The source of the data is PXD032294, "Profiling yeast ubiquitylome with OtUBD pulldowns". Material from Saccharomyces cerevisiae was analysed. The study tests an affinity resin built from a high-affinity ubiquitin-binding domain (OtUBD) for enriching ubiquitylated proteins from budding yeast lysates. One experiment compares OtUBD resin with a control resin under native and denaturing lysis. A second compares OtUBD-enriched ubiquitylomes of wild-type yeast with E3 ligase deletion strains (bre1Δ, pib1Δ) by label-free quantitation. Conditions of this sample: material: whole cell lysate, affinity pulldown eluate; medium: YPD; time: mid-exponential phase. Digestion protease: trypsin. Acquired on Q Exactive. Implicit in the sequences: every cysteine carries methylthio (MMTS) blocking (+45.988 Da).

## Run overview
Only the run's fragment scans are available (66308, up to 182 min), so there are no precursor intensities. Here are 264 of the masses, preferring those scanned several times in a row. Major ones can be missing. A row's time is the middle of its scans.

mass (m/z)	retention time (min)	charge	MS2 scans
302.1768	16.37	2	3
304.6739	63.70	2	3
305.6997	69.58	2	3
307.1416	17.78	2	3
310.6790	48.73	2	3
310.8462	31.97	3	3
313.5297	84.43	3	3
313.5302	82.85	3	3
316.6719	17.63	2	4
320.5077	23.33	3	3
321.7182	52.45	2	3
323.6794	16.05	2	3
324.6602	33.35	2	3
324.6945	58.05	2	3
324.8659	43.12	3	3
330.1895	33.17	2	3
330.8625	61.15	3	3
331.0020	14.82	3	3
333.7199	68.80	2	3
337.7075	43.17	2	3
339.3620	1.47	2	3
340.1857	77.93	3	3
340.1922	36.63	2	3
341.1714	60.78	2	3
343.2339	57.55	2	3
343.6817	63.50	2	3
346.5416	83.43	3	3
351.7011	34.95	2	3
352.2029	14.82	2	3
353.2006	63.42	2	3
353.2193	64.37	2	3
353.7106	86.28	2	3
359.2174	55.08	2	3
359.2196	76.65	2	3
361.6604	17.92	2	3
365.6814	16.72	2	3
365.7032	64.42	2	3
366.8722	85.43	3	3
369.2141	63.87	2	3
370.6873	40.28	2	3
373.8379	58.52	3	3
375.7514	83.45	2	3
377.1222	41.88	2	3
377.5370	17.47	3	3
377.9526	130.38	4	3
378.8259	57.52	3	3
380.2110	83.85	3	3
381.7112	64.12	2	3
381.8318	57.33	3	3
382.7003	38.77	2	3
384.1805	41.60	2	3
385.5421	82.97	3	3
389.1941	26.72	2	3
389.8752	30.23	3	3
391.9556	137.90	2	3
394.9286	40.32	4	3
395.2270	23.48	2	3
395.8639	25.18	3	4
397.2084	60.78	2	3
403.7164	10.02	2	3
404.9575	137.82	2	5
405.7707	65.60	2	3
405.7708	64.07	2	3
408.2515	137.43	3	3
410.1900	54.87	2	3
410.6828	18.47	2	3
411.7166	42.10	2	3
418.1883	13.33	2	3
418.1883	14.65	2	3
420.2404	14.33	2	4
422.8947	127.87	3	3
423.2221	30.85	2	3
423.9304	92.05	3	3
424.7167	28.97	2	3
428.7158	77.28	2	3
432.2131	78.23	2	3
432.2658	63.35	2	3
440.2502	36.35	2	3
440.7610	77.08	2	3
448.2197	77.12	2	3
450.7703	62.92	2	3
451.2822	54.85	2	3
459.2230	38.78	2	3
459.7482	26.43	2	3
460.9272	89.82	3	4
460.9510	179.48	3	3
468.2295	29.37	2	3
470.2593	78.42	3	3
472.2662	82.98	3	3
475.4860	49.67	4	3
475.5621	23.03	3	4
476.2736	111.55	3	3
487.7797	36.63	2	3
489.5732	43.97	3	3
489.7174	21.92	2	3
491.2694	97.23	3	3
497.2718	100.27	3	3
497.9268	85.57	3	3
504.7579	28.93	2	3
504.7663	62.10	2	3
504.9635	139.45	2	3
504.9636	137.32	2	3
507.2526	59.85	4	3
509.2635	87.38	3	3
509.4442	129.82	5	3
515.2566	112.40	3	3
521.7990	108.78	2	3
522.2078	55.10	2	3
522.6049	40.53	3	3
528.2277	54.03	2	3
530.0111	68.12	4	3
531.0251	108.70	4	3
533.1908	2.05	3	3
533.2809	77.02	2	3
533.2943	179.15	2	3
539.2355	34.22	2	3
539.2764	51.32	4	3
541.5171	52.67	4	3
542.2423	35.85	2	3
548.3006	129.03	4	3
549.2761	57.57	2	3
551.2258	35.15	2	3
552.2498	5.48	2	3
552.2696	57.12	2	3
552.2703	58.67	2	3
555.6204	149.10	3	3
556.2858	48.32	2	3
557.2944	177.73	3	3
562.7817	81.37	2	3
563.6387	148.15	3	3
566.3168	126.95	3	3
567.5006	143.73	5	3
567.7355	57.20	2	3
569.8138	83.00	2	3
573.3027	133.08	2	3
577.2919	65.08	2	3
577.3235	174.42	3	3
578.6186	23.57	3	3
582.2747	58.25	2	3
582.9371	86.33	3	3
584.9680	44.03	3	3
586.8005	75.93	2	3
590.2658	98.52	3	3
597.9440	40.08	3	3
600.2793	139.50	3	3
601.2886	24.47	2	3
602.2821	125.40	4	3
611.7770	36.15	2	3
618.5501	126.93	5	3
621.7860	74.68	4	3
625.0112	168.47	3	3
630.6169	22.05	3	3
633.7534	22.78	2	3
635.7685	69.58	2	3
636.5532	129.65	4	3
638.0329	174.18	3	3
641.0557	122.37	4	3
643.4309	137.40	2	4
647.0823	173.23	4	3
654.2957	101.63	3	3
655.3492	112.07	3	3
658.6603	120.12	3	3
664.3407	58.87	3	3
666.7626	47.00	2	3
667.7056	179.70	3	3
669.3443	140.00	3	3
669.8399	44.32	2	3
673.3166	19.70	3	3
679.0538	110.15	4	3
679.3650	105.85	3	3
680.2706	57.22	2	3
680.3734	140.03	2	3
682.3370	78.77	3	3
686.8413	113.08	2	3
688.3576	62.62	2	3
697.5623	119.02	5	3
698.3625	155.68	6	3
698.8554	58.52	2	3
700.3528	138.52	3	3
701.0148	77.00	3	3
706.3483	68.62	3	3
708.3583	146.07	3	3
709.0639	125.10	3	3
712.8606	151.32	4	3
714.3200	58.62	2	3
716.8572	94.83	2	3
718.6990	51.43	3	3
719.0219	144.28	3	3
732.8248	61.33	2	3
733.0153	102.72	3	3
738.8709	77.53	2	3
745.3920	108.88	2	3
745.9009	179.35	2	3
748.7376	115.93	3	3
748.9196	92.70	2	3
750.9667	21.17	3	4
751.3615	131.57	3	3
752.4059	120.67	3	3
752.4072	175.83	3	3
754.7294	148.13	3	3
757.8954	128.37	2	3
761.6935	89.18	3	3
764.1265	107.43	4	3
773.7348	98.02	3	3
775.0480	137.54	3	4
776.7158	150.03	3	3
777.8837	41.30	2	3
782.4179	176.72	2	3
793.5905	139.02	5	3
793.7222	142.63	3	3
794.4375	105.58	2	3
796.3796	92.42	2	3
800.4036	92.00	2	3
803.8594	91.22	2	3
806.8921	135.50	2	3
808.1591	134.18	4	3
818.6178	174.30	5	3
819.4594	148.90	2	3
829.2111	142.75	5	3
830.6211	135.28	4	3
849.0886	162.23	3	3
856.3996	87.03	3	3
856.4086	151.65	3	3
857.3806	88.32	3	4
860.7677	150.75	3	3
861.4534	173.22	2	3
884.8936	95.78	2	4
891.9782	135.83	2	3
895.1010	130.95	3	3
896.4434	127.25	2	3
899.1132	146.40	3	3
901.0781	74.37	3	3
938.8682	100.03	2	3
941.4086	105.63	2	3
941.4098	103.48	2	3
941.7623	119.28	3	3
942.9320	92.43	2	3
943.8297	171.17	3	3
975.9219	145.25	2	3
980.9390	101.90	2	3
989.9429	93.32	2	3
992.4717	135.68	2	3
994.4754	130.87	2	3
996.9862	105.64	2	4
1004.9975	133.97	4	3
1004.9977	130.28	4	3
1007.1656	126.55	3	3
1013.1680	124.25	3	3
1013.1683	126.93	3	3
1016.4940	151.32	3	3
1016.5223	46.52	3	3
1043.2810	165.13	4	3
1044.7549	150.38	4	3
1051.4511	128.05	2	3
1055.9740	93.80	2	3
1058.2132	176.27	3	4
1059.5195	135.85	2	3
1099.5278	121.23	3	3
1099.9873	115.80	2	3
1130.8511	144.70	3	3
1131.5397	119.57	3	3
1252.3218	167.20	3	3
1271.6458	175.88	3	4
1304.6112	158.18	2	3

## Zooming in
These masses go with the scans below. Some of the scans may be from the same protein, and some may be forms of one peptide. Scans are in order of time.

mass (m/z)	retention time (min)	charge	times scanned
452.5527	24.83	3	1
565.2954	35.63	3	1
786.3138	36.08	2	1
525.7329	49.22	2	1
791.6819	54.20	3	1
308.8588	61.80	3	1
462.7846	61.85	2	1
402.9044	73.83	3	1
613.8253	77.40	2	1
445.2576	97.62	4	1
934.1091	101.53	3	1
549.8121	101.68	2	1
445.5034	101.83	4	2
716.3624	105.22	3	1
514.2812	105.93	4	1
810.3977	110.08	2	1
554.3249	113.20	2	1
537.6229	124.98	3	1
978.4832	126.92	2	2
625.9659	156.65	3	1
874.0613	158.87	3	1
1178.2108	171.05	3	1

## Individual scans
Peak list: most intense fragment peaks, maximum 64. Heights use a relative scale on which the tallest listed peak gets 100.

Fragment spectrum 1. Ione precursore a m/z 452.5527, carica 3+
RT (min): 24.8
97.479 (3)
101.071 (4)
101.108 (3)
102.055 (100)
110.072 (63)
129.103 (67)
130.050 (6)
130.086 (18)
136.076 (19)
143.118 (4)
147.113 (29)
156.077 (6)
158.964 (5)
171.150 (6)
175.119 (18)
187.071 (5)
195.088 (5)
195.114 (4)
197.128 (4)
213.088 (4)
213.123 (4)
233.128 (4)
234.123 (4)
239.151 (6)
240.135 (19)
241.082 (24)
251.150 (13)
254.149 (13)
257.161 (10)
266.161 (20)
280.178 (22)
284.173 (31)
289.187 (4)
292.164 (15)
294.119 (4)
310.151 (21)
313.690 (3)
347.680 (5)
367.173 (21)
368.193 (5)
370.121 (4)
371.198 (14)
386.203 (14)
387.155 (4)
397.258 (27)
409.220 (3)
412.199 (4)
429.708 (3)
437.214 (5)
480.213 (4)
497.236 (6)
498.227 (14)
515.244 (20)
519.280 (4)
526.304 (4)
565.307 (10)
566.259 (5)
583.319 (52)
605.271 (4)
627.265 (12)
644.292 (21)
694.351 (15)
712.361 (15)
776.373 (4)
Peak identities: 101.07 = immonium Q, 101.11 = a1, 102.06 = immonium E, 110.07 = immonium H, 129.10 = y1-H2O, 130.09 = y1-NH3, 147.11 = y1, 187.07 = int EG, 239.15 = b2-H2O, 240.14 = b2-NH3, 251.15 = int LH, 257.16 = b2, 266.16 = y2-H2O, 284.17 = y2, 292.16 = y5²⁺, 347.68 = y6-H2O²⁺, 368.19 = b3-H2O, 386.20 = b3, 397.26 = y3, 412.20 = y7-H2O²⁺, 437.21 = int GELH, 497.24 = b4-H2O, 498.23 = b4-NH3, 515.24 = b4, 526.30 = y4, 565.31 = y5-H2O, 583.32 = y5, 605.27 = b10²⁺, 627.27 = b5-NH3, 644.29 = b5, 694.35 = y6-H2O, 712.36 = y6
Likeliest peptide: KQEEEEGELHK - confident

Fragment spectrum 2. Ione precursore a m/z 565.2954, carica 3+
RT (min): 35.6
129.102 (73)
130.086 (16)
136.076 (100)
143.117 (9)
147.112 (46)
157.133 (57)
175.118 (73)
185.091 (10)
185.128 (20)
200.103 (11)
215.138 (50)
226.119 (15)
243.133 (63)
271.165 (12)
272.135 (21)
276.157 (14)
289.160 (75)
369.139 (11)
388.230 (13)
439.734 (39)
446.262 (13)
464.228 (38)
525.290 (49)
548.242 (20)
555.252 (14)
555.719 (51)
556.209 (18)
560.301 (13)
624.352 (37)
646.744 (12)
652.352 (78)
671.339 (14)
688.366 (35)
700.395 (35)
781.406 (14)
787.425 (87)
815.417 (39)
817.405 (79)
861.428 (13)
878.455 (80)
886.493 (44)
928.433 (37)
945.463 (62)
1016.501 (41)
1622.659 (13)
Peak identities: none made
Likeliest peptide: none found

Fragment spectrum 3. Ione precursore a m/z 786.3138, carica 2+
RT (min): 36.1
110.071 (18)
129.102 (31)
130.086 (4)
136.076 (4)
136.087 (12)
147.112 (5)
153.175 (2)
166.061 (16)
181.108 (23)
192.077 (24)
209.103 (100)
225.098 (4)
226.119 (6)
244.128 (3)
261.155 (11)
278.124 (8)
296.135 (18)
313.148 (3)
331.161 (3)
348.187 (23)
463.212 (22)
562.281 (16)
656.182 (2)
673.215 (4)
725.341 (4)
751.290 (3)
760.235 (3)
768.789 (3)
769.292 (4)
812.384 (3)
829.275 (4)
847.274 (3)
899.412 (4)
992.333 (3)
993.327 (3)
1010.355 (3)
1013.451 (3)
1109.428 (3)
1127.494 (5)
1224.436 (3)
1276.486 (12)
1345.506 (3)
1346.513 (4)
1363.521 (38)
Peak identities: 110.07 = immonium H, 129.10 = y1-H2O, 130.09 = y1-NH3, 136.08 = immonium Y, 147.11 = y1, 181.11 = a2, 209.10 = b2, 225.10 = int HS, 244.13 = y2-NH3, 261.16 = y2, 278.12 = b3-H2O, 296.14 = b3, 331.16 = y3-NH3, 348.19 = y3, 463.21 = y4, 562.28 = y5, 673.22 = b6, 725.34 = y6, 812.38 = y7, 829.28 = b8-H2O, 847.27 = b8, 899.41 = y8, 992.33 = b9-H2O, 1013.45 = y9, 1127.49 = y10, 1224.44 = b11, 1276.49 = y11, 1345.51 = y12-H2O, 1346.51 = y12-H2O M+1, 1363.52 = y12
Likeliest peptide: AHSCNNSSYVDSNK - confident

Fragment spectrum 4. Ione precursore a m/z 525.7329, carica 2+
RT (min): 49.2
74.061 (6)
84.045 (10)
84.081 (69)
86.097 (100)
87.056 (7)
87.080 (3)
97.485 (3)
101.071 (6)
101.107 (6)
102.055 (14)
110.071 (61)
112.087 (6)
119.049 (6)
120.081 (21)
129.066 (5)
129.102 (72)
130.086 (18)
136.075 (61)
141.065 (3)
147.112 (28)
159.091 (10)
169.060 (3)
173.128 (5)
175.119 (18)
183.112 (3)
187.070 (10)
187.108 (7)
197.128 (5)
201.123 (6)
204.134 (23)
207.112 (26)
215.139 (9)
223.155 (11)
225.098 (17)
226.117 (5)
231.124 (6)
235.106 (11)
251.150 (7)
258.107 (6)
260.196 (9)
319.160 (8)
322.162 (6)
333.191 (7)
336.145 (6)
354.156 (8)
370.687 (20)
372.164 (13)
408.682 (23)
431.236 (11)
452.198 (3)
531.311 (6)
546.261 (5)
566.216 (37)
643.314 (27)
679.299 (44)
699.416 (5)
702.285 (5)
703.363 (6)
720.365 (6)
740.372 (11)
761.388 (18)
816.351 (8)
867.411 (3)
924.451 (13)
Peak identities: 84.05 = immonium Q-NH3, 86.10 = immonium L/I, 87.06 = immonium N, 101.07 = immonium Q, 110.07 = immonium H, 112.09 = immonium R-NH3, 120.08 = immonium F, 175.12 = y1, 207.11 = a2, 235.11 = b2, 354.16 = b3-H2O, 372.16 = b3, 408.68 = y6²⁺, 452.20 = y7²⁺, 566.22 = y4, 679.30 = y5, 816.35 = y6
Likeliest peptide: FSHINQCR - confident

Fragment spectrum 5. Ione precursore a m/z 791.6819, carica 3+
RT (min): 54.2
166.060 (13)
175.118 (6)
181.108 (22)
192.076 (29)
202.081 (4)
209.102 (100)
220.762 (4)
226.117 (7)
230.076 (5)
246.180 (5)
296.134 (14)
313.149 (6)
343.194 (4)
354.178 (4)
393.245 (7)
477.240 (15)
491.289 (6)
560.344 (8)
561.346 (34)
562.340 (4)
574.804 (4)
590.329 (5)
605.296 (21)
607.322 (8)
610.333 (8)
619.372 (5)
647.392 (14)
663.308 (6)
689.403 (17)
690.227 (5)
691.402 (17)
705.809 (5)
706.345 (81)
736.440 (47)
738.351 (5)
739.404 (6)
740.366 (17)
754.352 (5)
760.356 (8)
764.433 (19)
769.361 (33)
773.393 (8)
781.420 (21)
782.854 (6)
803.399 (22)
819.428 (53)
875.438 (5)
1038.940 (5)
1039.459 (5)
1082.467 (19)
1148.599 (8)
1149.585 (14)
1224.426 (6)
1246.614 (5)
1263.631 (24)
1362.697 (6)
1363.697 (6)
Peak identities: 175.12 = y1, 181.11 = a2, 202.08 = int NS, 209.10 = b2, 296.13 = b3, 343.19 = int ITQ, 477.24 = y5, 574.80 = y11²⁺, 605.30 = y6, 706.35 = y7, 819.43 = y8, 1082.47 = y20²⁺, 1148.60 = y11, 1224.43 = b11, 1263.63 = y12, 1362.70 = y13, 1363.70 = y13 M+1
Likeliest peptide: AHSCNNSSYVDSNKITQGSGTR isolated at M+1 - probable

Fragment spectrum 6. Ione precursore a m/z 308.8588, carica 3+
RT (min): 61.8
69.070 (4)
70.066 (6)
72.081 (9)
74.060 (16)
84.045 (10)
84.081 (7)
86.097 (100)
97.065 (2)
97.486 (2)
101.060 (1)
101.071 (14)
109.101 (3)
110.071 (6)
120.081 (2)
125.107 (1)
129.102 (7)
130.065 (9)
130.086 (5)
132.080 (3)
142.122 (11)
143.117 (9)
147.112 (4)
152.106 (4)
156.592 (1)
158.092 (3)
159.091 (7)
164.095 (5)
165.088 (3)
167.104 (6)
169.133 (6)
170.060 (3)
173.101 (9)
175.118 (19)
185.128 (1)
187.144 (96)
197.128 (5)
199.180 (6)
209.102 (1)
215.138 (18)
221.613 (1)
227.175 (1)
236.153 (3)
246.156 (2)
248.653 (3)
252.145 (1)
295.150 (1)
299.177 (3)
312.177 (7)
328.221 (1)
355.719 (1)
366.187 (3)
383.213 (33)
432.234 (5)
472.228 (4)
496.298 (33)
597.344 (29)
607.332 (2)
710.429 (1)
Peak identities: 74.06 = a1, 86.10 = immonium L/I, 110.07 = immonium H, 156.59 = y2²⁺, 158.09 = y1-NH3, 175.12 = y1, 185.13 = int IA, 187.14 = a2, 197.13 = b2-H2O, 199.18 = int IL-CO, 209.10 = int AH, 215.14 = b2, 227.18 = int IL, 248.65 = y4²⁺, 295.15 = y2-NH3, 299.18 = y5²⁺, 312.18 = y2, 328.22 = b3, 355.72 = y6²⁺, 366.19 = y3-NH3, 383.21 = y3, 496.30 = y4, 597.34 = y5, 710.43 = y6
Likeliest peptide: TILTIAHR - confident

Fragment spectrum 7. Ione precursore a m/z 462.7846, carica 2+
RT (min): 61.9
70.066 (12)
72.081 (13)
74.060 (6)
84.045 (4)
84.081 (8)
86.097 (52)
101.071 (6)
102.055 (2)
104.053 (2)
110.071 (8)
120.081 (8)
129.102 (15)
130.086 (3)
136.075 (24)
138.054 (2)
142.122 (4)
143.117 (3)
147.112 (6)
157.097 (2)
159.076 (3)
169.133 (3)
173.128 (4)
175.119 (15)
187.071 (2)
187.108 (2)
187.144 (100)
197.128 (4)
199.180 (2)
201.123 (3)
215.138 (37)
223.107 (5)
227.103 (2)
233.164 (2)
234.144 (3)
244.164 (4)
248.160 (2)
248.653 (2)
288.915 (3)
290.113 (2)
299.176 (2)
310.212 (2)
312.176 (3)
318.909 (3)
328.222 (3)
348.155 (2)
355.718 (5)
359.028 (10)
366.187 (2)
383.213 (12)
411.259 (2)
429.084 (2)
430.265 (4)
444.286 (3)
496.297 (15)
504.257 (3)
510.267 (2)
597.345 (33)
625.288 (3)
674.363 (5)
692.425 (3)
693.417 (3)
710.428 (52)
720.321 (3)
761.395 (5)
Same neutral mass as scan 6, in a different charge state and at about the same time. Recurring here: scan 6's y2, y3, y4, y4²⁺, y5, y5²⁺, y6 and y6²⁺.
Peak identities: 74.06 = a1, 86.10 = immonium L/I, 110.07 = immonium H, 175.12 = y1, 187.14 = a2, 197.13 = b2-H2O, 215.14 = b2, 248.65 = y4²⁺, 299.18 = y5²⁺, 310.21 = b3-H2O, 312.18 = y2, 328.22 = b3, 355.72 = y6²⁺, 366.19 = y3-NH3, 383.21 = y3, 411.26 = b4-H2O, 496.30 = y4, 597.35 = y5, 710.43 = y6
Likeliest peptide: TILTIAHR - confident

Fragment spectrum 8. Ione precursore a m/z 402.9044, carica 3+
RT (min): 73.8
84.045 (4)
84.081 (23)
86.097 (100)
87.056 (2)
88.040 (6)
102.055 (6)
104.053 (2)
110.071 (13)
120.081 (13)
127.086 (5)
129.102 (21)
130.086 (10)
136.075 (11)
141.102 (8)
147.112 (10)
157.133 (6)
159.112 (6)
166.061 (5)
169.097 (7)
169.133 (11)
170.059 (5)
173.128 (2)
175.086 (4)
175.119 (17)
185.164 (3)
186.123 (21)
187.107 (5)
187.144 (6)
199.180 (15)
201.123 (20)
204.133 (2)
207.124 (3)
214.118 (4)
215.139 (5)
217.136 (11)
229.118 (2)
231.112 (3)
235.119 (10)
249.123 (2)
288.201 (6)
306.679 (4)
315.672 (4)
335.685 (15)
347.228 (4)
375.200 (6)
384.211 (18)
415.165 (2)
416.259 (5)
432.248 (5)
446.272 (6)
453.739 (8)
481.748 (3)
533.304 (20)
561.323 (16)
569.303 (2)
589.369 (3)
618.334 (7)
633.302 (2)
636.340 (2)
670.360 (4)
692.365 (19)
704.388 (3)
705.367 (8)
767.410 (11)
Peak identities: 86.10 = immonium L/I, 87.06 = a1, 110.07 = immonium H, 175.12 = y1, 186.12 = a2, 207.12 = int PH-CO, 214.12 = b2, 235.12 = int PH, 288.20 = y2, 335.69 = y6²⁺, 384.21 = y7²⁺, 446.27 = y4, 533.30 = y5, 670.36 = y6, 767.41 = y7
Likeliest peptide: NVLLPHSTGLR - confident

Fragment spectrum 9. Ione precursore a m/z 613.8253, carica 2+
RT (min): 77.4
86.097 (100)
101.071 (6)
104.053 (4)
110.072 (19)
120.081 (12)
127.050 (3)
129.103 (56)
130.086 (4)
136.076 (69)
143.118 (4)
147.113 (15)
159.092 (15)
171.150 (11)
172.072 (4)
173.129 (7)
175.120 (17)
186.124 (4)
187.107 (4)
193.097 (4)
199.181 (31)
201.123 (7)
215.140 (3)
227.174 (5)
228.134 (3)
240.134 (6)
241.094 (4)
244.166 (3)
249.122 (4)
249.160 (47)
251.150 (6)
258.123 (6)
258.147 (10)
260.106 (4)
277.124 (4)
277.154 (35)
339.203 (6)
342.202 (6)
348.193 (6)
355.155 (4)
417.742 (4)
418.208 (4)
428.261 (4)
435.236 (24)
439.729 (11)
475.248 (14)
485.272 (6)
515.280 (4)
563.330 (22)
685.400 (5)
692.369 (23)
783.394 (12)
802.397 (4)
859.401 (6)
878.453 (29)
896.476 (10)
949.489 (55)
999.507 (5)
Peak identities: 86.10 = immonium L/I, 136.08 = immonium Y, 159.09 = immonium W, 175.12 = y1, 240.13 = int EK-H2O, 249.16 = a2, 258.12 = int AW, 258.15 = int EK, 277.15 = b2, 348.19 = b3, 418.21 = y3-NH3, 435.24 = y3, 439.73 = y6²⁺, 475.25 = y7²⁺, 563.33 = y4, 692.37 = y5, 878.45 = y6, 949.49 = y7
Likeliest peptide: LYAWEKPYR isolated at M+1 - confident

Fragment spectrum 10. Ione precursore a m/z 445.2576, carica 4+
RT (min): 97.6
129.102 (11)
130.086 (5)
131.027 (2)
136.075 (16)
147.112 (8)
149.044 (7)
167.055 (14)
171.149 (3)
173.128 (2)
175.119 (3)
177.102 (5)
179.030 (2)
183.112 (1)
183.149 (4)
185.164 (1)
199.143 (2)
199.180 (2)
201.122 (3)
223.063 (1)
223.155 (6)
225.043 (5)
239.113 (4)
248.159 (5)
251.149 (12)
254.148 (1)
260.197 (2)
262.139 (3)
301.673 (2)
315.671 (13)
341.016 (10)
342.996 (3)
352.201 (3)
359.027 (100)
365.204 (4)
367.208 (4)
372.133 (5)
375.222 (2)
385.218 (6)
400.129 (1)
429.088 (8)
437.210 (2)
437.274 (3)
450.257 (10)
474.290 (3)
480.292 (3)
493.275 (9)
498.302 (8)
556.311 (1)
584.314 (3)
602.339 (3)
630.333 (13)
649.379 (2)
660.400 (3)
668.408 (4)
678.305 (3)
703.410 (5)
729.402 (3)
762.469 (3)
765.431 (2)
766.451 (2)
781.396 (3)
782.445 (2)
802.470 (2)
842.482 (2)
Peak identities: 129.10 = y1-H2O, 130.09 = y1-NH3, 147.11 = y1, 223.16 = a2, 248.16 = y2, 251.15 = b2, 315.67 = b5²⁺, 365.20 = b6²⁺, 367.21 = y3-H2O, 385.22 = y3, 450.26 = b8²⁺, 480.29 = y4-H2O, 493.28 = b4, 498.30 = y4, 584.31 = b11²⁺, 602.34 = a5, 630.33 = b5, 668.41 = y6, 729.40 = b6, 782.45 = y7, 842.48 = b7
Likeliest peptide: HLIEHVLGPNGLLHTK - confident

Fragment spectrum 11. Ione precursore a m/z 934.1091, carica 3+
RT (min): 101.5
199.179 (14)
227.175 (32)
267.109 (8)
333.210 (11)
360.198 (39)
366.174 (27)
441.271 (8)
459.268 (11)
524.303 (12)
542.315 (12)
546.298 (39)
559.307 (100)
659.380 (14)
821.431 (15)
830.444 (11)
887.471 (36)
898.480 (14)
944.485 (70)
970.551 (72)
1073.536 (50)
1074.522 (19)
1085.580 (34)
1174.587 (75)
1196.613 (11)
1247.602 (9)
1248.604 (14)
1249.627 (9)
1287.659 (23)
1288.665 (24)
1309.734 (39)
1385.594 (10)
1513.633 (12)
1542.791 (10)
Peak identities: 267.11 = b2, 360.20 = y3, 366.17 = b3, 459.27 = y4, 546.30 = y5, 659.38 = y6, 830.44 = y8, 887.47 = y9, 944.49 = y10, 1073.54 = y11, 1174.59 = y12, 1287.66 = y13, 1288.67 = y13 M+1, 1385.59 = b13, 1513.63 = b14
Likeliest peptide: EHVLSM(ox)SNDGLDAQLTEGGGNLSVGQR - confident

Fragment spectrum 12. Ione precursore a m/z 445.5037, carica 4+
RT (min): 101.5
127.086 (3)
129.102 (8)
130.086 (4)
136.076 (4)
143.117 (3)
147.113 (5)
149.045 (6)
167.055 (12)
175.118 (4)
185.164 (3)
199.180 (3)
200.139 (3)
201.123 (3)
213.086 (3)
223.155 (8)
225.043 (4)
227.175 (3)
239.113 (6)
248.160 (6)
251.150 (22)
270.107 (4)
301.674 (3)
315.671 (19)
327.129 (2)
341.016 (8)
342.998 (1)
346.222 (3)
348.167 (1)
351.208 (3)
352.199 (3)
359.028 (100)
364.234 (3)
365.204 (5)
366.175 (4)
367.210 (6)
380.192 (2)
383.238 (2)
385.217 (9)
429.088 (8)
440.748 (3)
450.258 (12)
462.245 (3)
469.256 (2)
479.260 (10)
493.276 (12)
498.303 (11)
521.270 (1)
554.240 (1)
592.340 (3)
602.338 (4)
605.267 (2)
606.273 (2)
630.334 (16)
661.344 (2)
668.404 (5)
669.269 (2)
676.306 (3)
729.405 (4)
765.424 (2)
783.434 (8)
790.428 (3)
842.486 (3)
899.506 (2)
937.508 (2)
Against scan 10, this peptide measures about 0.98 Da heavier. Recurring here: scan 10's b6²⁺, b7, b8²⁺, y1, y2, y3, y4 and y6. Shifted by that mass: scan 10's y7 to 783.43.
Peak identities: 129.10 = y1-H2O, 130.09 = y1-NH3, 147.11 = y1, 199.18 = int LI-CO, 213.09 = int PN(deam), 223.16 = a2, 227.18 = int LI, 239.11 = int HT, 248.16 = y2, 251.15 = b2, 270.11 = int GPN(deam), 315.67 = b5²⁺, 327.13 = int GPN(deam)G, 346.22 = b3-H2O, 348.17 = int EHV-H2O, 352.20 = int LHT, 364.23 = b3, 365.20 = b6²⁺, 366.18 = int EHV, 367.21 = y3-H2O, 380.19 = int IEH, 385.22 = y3, 440.75 = y8²⁺, 450.26 = b8²⁺, 469.26 = y9²⁺, 479.26 = int IEHV, 493.28 = b4, 498.30 = y4, 602.34 = a5, 630.33 = b5, 668.40 = y6, 729.41 = b6, 765.42 = y7-H2O, 783.43 = y7, 842.49 = b7, 899.51 = b8, 937.51 = y9
Likeliest peptide: HLIEHVLGPN(deam)GLLHTK - confident

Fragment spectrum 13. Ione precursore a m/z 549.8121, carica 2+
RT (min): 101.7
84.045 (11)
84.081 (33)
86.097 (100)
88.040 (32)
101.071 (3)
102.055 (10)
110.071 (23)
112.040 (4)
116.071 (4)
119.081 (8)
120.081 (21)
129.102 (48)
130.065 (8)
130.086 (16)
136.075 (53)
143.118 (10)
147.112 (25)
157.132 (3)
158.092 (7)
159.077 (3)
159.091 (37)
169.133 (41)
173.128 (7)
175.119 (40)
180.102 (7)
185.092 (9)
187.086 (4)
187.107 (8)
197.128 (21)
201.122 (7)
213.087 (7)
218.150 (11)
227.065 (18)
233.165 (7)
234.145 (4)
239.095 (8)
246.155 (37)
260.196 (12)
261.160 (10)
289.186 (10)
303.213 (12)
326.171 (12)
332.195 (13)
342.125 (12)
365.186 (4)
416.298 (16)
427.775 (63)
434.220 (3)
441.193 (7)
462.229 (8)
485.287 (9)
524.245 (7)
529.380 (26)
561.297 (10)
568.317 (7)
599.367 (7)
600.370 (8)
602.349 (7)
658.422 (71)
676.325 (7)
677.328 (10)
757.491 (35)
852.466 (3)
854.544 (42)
Peak identities: 84.05 = immonium E-H2O, 84.08 = immonium K-NH3, 86.10 = immonium L/I, 88.04 = immonium D, 102.06 = a1, 158.09 = y1-NH3, 169.13 = int PV-CO, 175.12 = y1, 185.09 = int DP-CO, 197.13 = int PV, 213.09 = int DP, 227.07 = b2-H2O, 303.21 = y2, 326.17 = int PVE, 342.13 = b3, 416.30 = y3, 427.78 = y7²⁺, 441.19 = b4, 485.29 = y8²⁺, 529.38 = y4, 658.42 = y5, 757.49 = y6, 854.54 = y7
Likeliest peptide: (ac)-SDPVELLKR - confident

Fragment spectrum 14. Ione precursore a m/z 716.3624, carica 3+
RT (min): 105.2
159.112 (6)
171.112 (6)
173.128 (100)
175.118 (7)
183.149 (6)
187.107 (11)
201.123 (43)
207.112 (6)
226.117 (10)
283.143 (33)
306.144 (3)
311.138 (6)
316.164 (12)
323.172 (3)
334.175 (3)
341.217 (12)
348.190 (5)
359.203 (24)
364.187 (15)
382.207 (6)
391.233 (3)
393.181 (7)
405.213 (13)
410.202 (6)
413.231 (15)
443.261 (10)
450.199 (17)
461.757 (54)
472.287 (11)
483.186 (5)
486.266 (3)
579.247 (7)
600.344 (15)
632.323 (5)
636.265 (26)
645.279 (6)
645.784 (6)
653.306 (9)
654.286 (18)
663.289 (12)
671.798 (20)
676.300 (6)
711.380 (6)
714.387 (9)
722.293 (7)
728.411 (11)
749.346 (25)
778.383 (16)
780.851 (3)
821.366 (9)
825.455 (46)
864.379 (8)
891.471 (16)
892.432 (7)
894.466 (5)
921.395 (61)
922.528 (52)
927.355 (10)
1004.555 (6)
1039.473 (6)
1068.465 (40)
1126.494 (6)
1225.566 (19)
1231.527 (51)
Peak identities: 159.11 = a2, 175.12 = y1, 187.11 = b2, 306.14 = int SFA, 316.16 = b3-H2O, 323.17 = int PPQ, 334.18 = b3, 359.20 = y3, 405.21 = b4, 413.23 = y7²⁺, 461.76 = y8²⁺, 472.29 = y4, 486.27 = b5-H2O, 600.34 = y5, 653.31 = b12-NH3²⁺, 711.38 = y6-NH3, 825.46 = y7, 894.47 = b8, 1225.57 = b11
Likeliest peptide: VSFAVDKFESDPPQQLPSR - confident

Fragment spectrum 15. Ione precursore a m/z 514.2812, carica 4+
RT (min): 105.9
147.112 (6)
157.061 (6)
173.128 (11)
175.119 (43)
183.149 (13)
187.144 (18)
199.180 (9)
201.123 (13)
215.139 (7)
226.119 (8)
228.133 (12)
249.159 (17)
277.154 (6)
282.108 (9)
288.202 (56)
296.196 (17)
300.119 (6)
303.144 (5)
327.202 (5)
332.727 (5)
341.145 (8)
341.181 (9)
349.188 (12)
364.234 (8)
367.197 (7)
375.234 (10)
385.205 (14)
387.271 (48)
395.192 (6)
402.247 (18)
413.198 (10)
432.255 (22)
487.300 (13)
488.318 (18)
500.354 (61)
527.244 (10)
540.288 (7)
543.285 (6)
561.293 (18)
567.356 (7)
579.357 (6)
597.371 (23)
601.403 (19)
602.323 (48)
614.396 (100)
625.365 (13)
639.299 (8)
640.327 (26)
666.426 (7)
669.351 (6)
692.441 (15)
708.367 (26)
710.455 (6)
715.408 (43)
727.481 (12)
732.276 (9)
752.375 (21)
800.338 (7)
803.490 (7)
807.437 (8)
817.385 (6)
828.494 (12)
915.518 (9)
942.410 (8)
Peak identities: 175.12 = y1, 375.23 = y3, 432.26 = y4, 543.29 = y5-H2O, 561.29 = y5, 579.36 = b5, 692.44 = b6, 708.37 = y6, 807.44 = y7
Likeliest peptide: HKLSIIPQDSQVFEGTVR - probable

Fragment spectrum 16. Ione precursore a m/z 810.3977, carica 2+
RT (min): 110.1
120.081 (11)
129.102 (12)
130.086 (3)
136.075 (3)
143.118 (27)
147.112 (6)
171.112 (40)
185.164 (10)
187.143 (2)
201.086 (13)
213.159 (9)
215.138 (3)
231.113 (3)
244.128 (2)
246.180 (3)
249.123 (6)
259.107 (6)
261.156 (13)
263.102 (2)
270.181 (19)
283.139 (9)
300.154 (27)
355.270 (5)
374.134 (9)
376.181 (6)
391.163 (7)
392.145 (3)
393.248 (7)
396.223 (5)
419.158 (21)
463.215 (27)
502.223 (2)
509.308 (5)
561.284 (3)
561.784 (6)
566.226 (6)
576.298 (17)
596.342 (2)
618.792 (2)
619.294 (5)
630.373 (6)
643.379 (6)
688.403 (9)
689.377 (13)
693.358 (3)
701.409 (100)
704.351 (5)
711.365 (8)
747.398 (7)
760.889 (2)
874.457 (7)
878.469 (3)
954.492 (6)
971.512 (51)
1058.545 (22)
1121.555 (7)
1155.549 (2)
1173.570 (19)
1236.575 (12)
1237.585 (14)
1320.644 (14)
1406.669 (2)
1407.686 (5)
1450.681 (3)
Peak identities: 120.08 = immonium F, 129.10 = y1-H2O, 130.09 = y1-NH3, 143.12 = a2, 147.11 = y1, 171.11 = b2, 201.09 = int AE, 244.13 = y2-NH3, 261.16 = y2, 263.10 = int FD, 283.14 = int PGQ, 300.15 = b3, 374.13 = int EFD-H2O, 376.18 = y3, 392.15 = int EFD, 396.22 = int PGQL, 463.22 = y4, 509.31 = int PGQLL, 576.30 = y5, 596.34 = int PGQLLS, 689.38 = y6, 874.46 = y8, 954.49 = y9-NH3, 971.51 = y9, 1058.55 = y10, 1155.55 = y11-H2O, 1173.57 = y11, 1320.64 = y12
Likeliest peptide: VAEFDSPGQLLSDNK - confident

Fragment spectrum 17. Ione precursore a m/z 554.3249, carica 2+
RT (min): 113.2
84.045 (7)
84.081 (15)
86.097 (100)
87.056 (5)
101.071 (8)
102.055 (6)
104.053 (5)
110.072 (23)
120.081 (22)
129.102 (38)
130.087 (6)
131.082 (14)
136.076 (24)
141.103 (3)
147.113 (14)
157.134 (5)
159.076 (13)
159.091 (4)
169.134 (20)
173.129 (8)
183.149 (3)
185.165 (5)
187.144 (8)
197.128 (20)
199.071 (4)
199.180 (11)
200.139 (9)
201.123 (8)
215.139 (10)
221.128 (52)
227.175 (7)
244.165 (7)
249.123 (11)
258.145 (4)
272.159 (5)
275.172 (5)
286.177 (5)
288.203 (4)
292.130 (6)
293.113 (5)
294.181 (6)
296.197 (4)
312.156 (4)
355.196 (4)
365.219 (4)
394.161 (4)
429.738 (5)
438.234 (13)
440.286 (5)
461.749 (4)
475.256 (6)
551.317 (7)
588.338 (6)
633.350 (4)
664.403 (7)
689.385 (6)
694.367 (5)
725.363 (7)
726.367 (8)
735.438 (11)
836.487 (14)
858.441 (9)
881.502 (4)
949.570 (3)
Peak identities: 84.05 = immonium Q-NH3, 84.08 = immonium K-NH3, 86.10 = immonium L/I, 101.07 = immonium Q, 129.10 = y1-H2O, 130.09 = y1-NH3, 131.08 = a2, 136.08 = immonium Y, 147.11 = y1, 159.08 = b2, 244.17 = a3, 258.15 = y2-NH3, 272.16 = b3, 275.17 = y2, 286.18 = int ALT, 355.20 = b4-H2O, 438.23 = y3, 551.32 = y4, 664.40 = y5, 735.44 = y6, 836.49 = y7, 949.57 = y8
Likeliest peptide: SALTALIYQK - confident

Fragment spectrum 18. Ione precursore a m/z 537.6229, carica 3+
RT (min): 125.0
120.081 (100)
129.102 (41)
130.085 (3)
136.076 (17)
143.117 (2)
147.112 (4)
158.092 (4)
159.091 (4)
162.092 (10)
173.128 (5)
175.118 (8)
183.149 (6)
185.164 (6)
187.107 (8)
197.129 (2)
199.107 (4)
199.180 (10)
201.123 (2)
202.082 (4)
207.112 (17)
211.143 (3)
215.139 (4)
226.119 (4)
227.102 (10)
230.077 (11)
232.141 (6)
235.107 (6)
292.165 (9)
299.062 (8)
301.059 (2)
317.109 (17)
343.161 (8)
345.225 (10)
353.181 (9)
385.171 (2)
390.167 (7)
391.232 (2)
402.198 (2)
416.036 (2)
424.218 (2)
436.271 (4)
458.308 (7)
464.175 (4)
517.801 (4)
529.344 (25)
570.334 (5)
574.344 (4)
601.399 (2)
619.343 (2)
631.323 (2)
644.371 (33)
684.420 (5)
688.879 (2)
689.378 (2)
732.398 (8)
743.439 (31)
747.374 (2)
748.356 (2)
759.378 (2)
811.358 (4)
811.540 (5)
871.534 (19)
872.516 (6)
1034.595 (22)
Peak identities: 120.08 = immonium F, 136.08 = immonium Y, 158.09 = y1-NH3, 175.12 = y1, 202.08 = int SN, 207.11 = a2, 230.08 = int ND, 232.14 = y2, 235.11 = b2, 292.17 = int YK, 317.11 = int SND, 343.16 = int NDI, 345.23 = y3, 391.23 = int YKV, 436.27 = y8²⁺, 458.31 = y4, 464.18 = b4, 517.80 = y9²⁺, 529.34 = y5, 574.34 = y10²⁺, 644.37 = y6, 688.88 = y12²⁺, 689.38 = y12²⁺ M+1, 732.40 = y13²⁺, 743.44 = y7, 871.53 = y8, 1034.60 = y9
Likeliest peptide: FSNDIYKVDALLGR - confident

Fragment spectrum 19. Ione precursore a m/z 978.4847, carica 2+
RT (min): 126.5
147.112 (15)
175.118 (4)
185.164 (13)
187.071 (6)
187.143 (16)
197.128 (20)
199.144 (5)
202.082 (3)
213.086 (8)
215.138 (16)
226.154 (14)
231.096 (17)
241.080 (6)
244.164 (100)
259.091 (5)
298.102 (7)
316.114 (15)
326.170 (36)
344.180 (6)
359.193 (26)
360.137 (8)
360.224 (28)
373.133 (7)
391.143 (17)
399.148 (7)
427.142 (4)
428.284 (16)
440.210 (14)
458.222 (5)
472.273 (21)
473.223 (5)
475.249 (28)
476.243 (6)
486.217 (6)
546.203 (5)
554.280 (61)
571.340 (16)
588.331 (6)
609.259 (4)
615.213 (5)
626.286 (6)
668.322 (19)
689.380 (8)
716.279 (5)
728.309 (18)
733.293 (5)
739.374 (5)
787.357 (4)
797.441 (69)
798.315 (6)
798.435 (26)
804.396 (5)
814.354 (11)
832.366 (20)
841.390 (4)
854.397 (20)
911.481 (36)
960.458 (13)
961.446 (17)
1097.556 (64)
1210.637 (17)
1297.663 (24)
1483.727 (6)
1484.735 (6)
Peak identities: 147.11 = y1, 187.07 = int EG, 187.14 = a2, 197.13 = b2-H2O, 213.09 = int DP, 215.14 = b2, 226.15 = y2-H2O, 231.10 = int TE, 241.08 = int EE-H2O, 244.16 = y2, 259.09 = int EE, 298.10 = int EEG-H2O, 316.11 = int EEG, 326.17 = b3-H2O, 344.18 = b3, 359.19 = y3, 360.14 = int TEE, 440.21 = int NPEV, 472.27 = y4, 473.22 = b4, 554.28 = int PEVID, 571.34 = y5, 728.31 = b7-H2O, 797.44 = y7, 841.39 = b8-H2O, 911.48 = y8, 1097.56 = y9, 1210.64 = y10, 1297.66 = y11, 1483.73 = y13, 1484.74 = y13 M+1
Likeliest peptide: ITEEGESIWNPEVIDPK - confident

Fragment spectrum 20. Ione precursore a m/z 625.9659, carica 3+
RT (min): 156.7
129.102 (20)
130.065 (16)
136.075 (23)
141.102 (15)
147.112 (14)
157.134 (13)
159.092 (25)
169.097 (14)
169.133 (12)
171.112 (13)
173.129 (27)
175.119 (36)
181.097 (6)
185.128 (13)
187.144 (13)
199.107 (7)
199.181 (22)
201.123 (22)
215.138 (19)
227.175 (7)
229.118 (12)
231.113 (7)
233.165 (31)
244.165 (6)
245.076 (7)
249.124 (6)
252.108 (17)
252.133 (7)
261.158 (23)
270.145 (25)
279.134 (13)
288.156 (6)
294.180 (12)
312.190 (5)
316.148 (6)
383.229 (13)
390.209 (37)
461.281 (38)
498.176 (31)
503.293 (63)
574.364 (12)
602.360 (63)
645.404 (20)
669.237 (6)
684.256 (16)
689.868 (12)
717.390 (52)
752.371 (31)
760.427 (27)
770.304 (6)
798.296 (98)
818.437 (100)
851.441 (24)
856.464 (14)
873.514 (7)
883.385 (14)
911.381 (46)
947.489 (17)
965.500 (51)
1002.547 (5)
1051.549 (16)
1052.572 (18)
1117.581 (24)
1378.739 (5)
Peak identities: 159.09 = immonium W, 173.13 = int LS-CO, 175.12 = y1, 201.12 = int LS, 231.11 = int FT-H2O, 233.17 = int LF-CO, 249.12 = int FT, 252.11 = b2, 261.16 = int LF, 316.15 = int TDV, 390.21 = y3, 498.18 = b4, 503.29 = y4, 602.36 = y5, 684.26 = b5, 717.39 = y6, 770.30 = a6, 798.30 = b6, 818.44 = y7, 883.39 = a7, 911.38 = b7, 947.49 = y8-H2O, 965.50 = y8
Likeliest peptide: HNMDWNLFTDVLSQR - confident

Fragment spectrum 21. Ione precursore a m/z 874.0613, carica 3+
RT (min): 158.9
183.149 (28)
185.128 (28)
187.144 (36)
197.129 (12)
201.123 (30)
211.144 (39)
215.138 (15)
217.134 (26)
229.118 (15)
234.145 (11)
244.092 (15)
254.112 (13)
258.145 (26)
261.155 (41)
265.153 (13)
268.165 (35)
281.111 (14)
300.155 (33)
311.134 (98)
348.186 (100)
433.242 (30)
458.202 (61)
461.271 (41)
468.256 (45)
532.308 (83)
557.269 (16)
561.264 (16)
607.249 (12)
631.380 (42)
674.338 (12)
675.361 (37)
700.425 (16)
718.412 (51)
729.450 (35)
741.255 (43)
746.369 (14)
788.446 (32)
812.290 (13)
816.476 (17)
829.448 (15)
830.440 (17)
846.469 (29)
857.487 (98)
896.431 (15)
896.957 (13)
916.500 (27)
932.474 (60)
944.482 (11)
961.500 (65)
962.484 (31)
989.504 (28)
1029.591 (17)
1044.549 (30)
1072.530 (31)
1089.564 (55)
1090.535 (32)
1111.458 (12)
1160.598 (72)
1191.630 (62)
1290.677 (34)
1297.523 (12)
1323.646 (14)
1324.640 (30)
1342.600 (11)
Peak identities: 185.13 = b2, 258.15 = y5-NH3²⁺, 261.16 = y2, 300.16 = b3, 348.19 = y3, 461.27 = y4, 532.31 = y5, 631.38 = y6, 718.41 = y7, 741.26 = b6, 746.37 = y13-H2O²⁺, 829.45 = y8-NH3, 846.47 = y8, 944.48 = y9-NH3, 961.50 = y9, 1072.53 = y10-NH3, 1089.56 = y10, 1111.46 = b10, 1160.60 = y11, 1297.52 = b11, 1323.65 = y12
Likeliest peptide: AIDCYELAGEWYAQDQSVALSNK - confident

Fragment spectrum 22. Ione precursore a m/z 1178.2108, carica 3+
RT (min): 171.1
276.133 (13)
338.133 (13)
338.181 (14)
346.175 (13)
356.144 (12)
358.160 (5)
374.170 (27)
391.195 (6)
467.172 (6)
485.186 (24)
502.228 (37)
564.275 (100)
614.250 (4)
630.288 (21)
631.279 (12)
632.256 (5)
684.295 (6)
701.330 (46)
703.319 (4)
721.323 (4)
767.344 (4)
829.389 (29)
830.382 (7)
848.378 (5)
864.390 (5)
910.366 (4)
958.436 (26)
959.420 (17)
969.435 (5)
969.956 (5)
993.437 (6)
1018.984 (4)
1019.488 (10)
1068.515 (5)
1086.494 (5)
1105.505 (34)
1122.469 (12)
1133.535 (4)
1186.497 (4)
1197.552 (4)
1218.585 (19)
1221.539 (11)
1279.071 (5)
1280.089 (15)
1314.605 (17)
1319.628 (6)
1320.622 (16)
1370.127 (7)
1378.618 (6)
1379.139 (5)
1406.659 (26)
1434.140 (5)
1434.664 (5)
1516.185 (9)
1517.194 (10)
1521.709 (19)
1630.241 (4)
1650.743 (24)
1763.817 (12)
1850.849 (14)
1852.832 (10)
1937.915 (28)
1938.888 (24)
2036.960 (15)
Peak identities: 1378.62 = y23²⁺, 1406.66 = b12, 1434.14 = y24-NH3²⁺, 1516.19 = y25²⁺
Likeliest peptide: TGRPSFQNNAWFLNGQLNACYNCVDRHALK isolated at M+3 - possible

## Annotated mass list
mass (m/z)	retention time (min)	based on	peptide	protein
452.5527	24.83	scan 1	KQEEEEGELHK	GIP3
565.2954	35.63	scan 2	unknown	-
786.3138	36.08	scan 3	AHSCNNSSYVDSNK	NCE102
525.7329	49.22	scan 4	FSHINQCR	YCF1
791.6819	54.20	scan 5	AHSCNNSSYVDSNKITQGSGTR isolated at M+1	NCE102
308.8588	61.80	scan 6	TILTIAHR	YCF1 (or a close relative)
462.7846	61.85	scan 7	TILTIAHR	YCF1 (or a close relative)
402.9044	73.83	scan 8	NVLLPHSTGLR	CST26
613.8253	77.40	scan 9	LYAWEKPYR isolated at M+1	YCF1
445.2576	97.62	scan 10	HLIEHVLGPNGLLHTK	YCF1
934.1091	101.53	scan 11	EHVLSM(ox)SNDGLDAQLTEGGGNLSVGQR	YCF1
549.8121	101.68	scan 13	(ac)-SDPVELLKR	SEC17
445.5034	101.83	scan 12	HLIEHVLGPN(deam)GLLHTK	YCF1
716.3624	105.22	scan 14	VSFAVDKFESDPPQQLPSR	GIP3
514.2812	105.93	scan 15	HKLSIIPQDSQVFEGTVR	YCF1
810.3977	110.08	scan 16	VAEFDSPGQLLSDNK	YCF1
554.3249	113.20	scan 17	SALTALIYQK	YCF1
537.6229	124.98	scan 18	FSNDIYKVDALLGR	YCF1
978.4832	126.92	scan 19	ITEEGESIWNPEVIDPK	CST26
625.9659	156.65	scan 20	HNMDWNLFTDVLSQR	GIP3
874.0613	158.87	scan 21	AIDCYELAGEWYAQDQSVALSNK	SEC17
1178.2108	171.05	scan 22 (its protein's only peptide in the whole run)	TGRPSFQNNAWFLNGQLNACYNCVDRHALK isolated at M+3 (uncertain)	ACS1, if the peptide is right (rests on one peptide)

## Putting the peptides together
- Scans 1, 14 and 20: 3 peptides of GLC7-interacting protein 3 (GIP3, Q03016). These scans cover residues 285-303, 605-619 and 1096-1106 of its 1276 residues.
- Scans 3 and 5: 2 peptides of Non-classical export protein 2 (NCE102, Q12207). These scans cover residues 95-116 of its 173 residues.
- Scans 4, 6, 7, 9, 10, 11, 12, 15, 16, 17 and 18: 9 peptides of Metal resistance protein YCF1 (YCF1, P39109). These scans cover residues 379-388, 499-507, 790-805, 1053-1066, 1151-1158, 1347-1364, 1389-1415, 1460-1467 and 1485-1499 of its 1515 residues. 1 of the peptides could also come from a close relative.
- Scans 8 and 19: 2 peptides of 2-acyl-1-lysophosphatidylinositol acyltransferase (CST26, P38226). These scans cover residues 196-212 and 251-261 of its 397 residues.
- Scans 13 and 21: 2 peptides of Alpha-soluble NSF attachment protein (SEC17, P32602). These scans cover residues 2-10 and 137-159 of its 292 residues.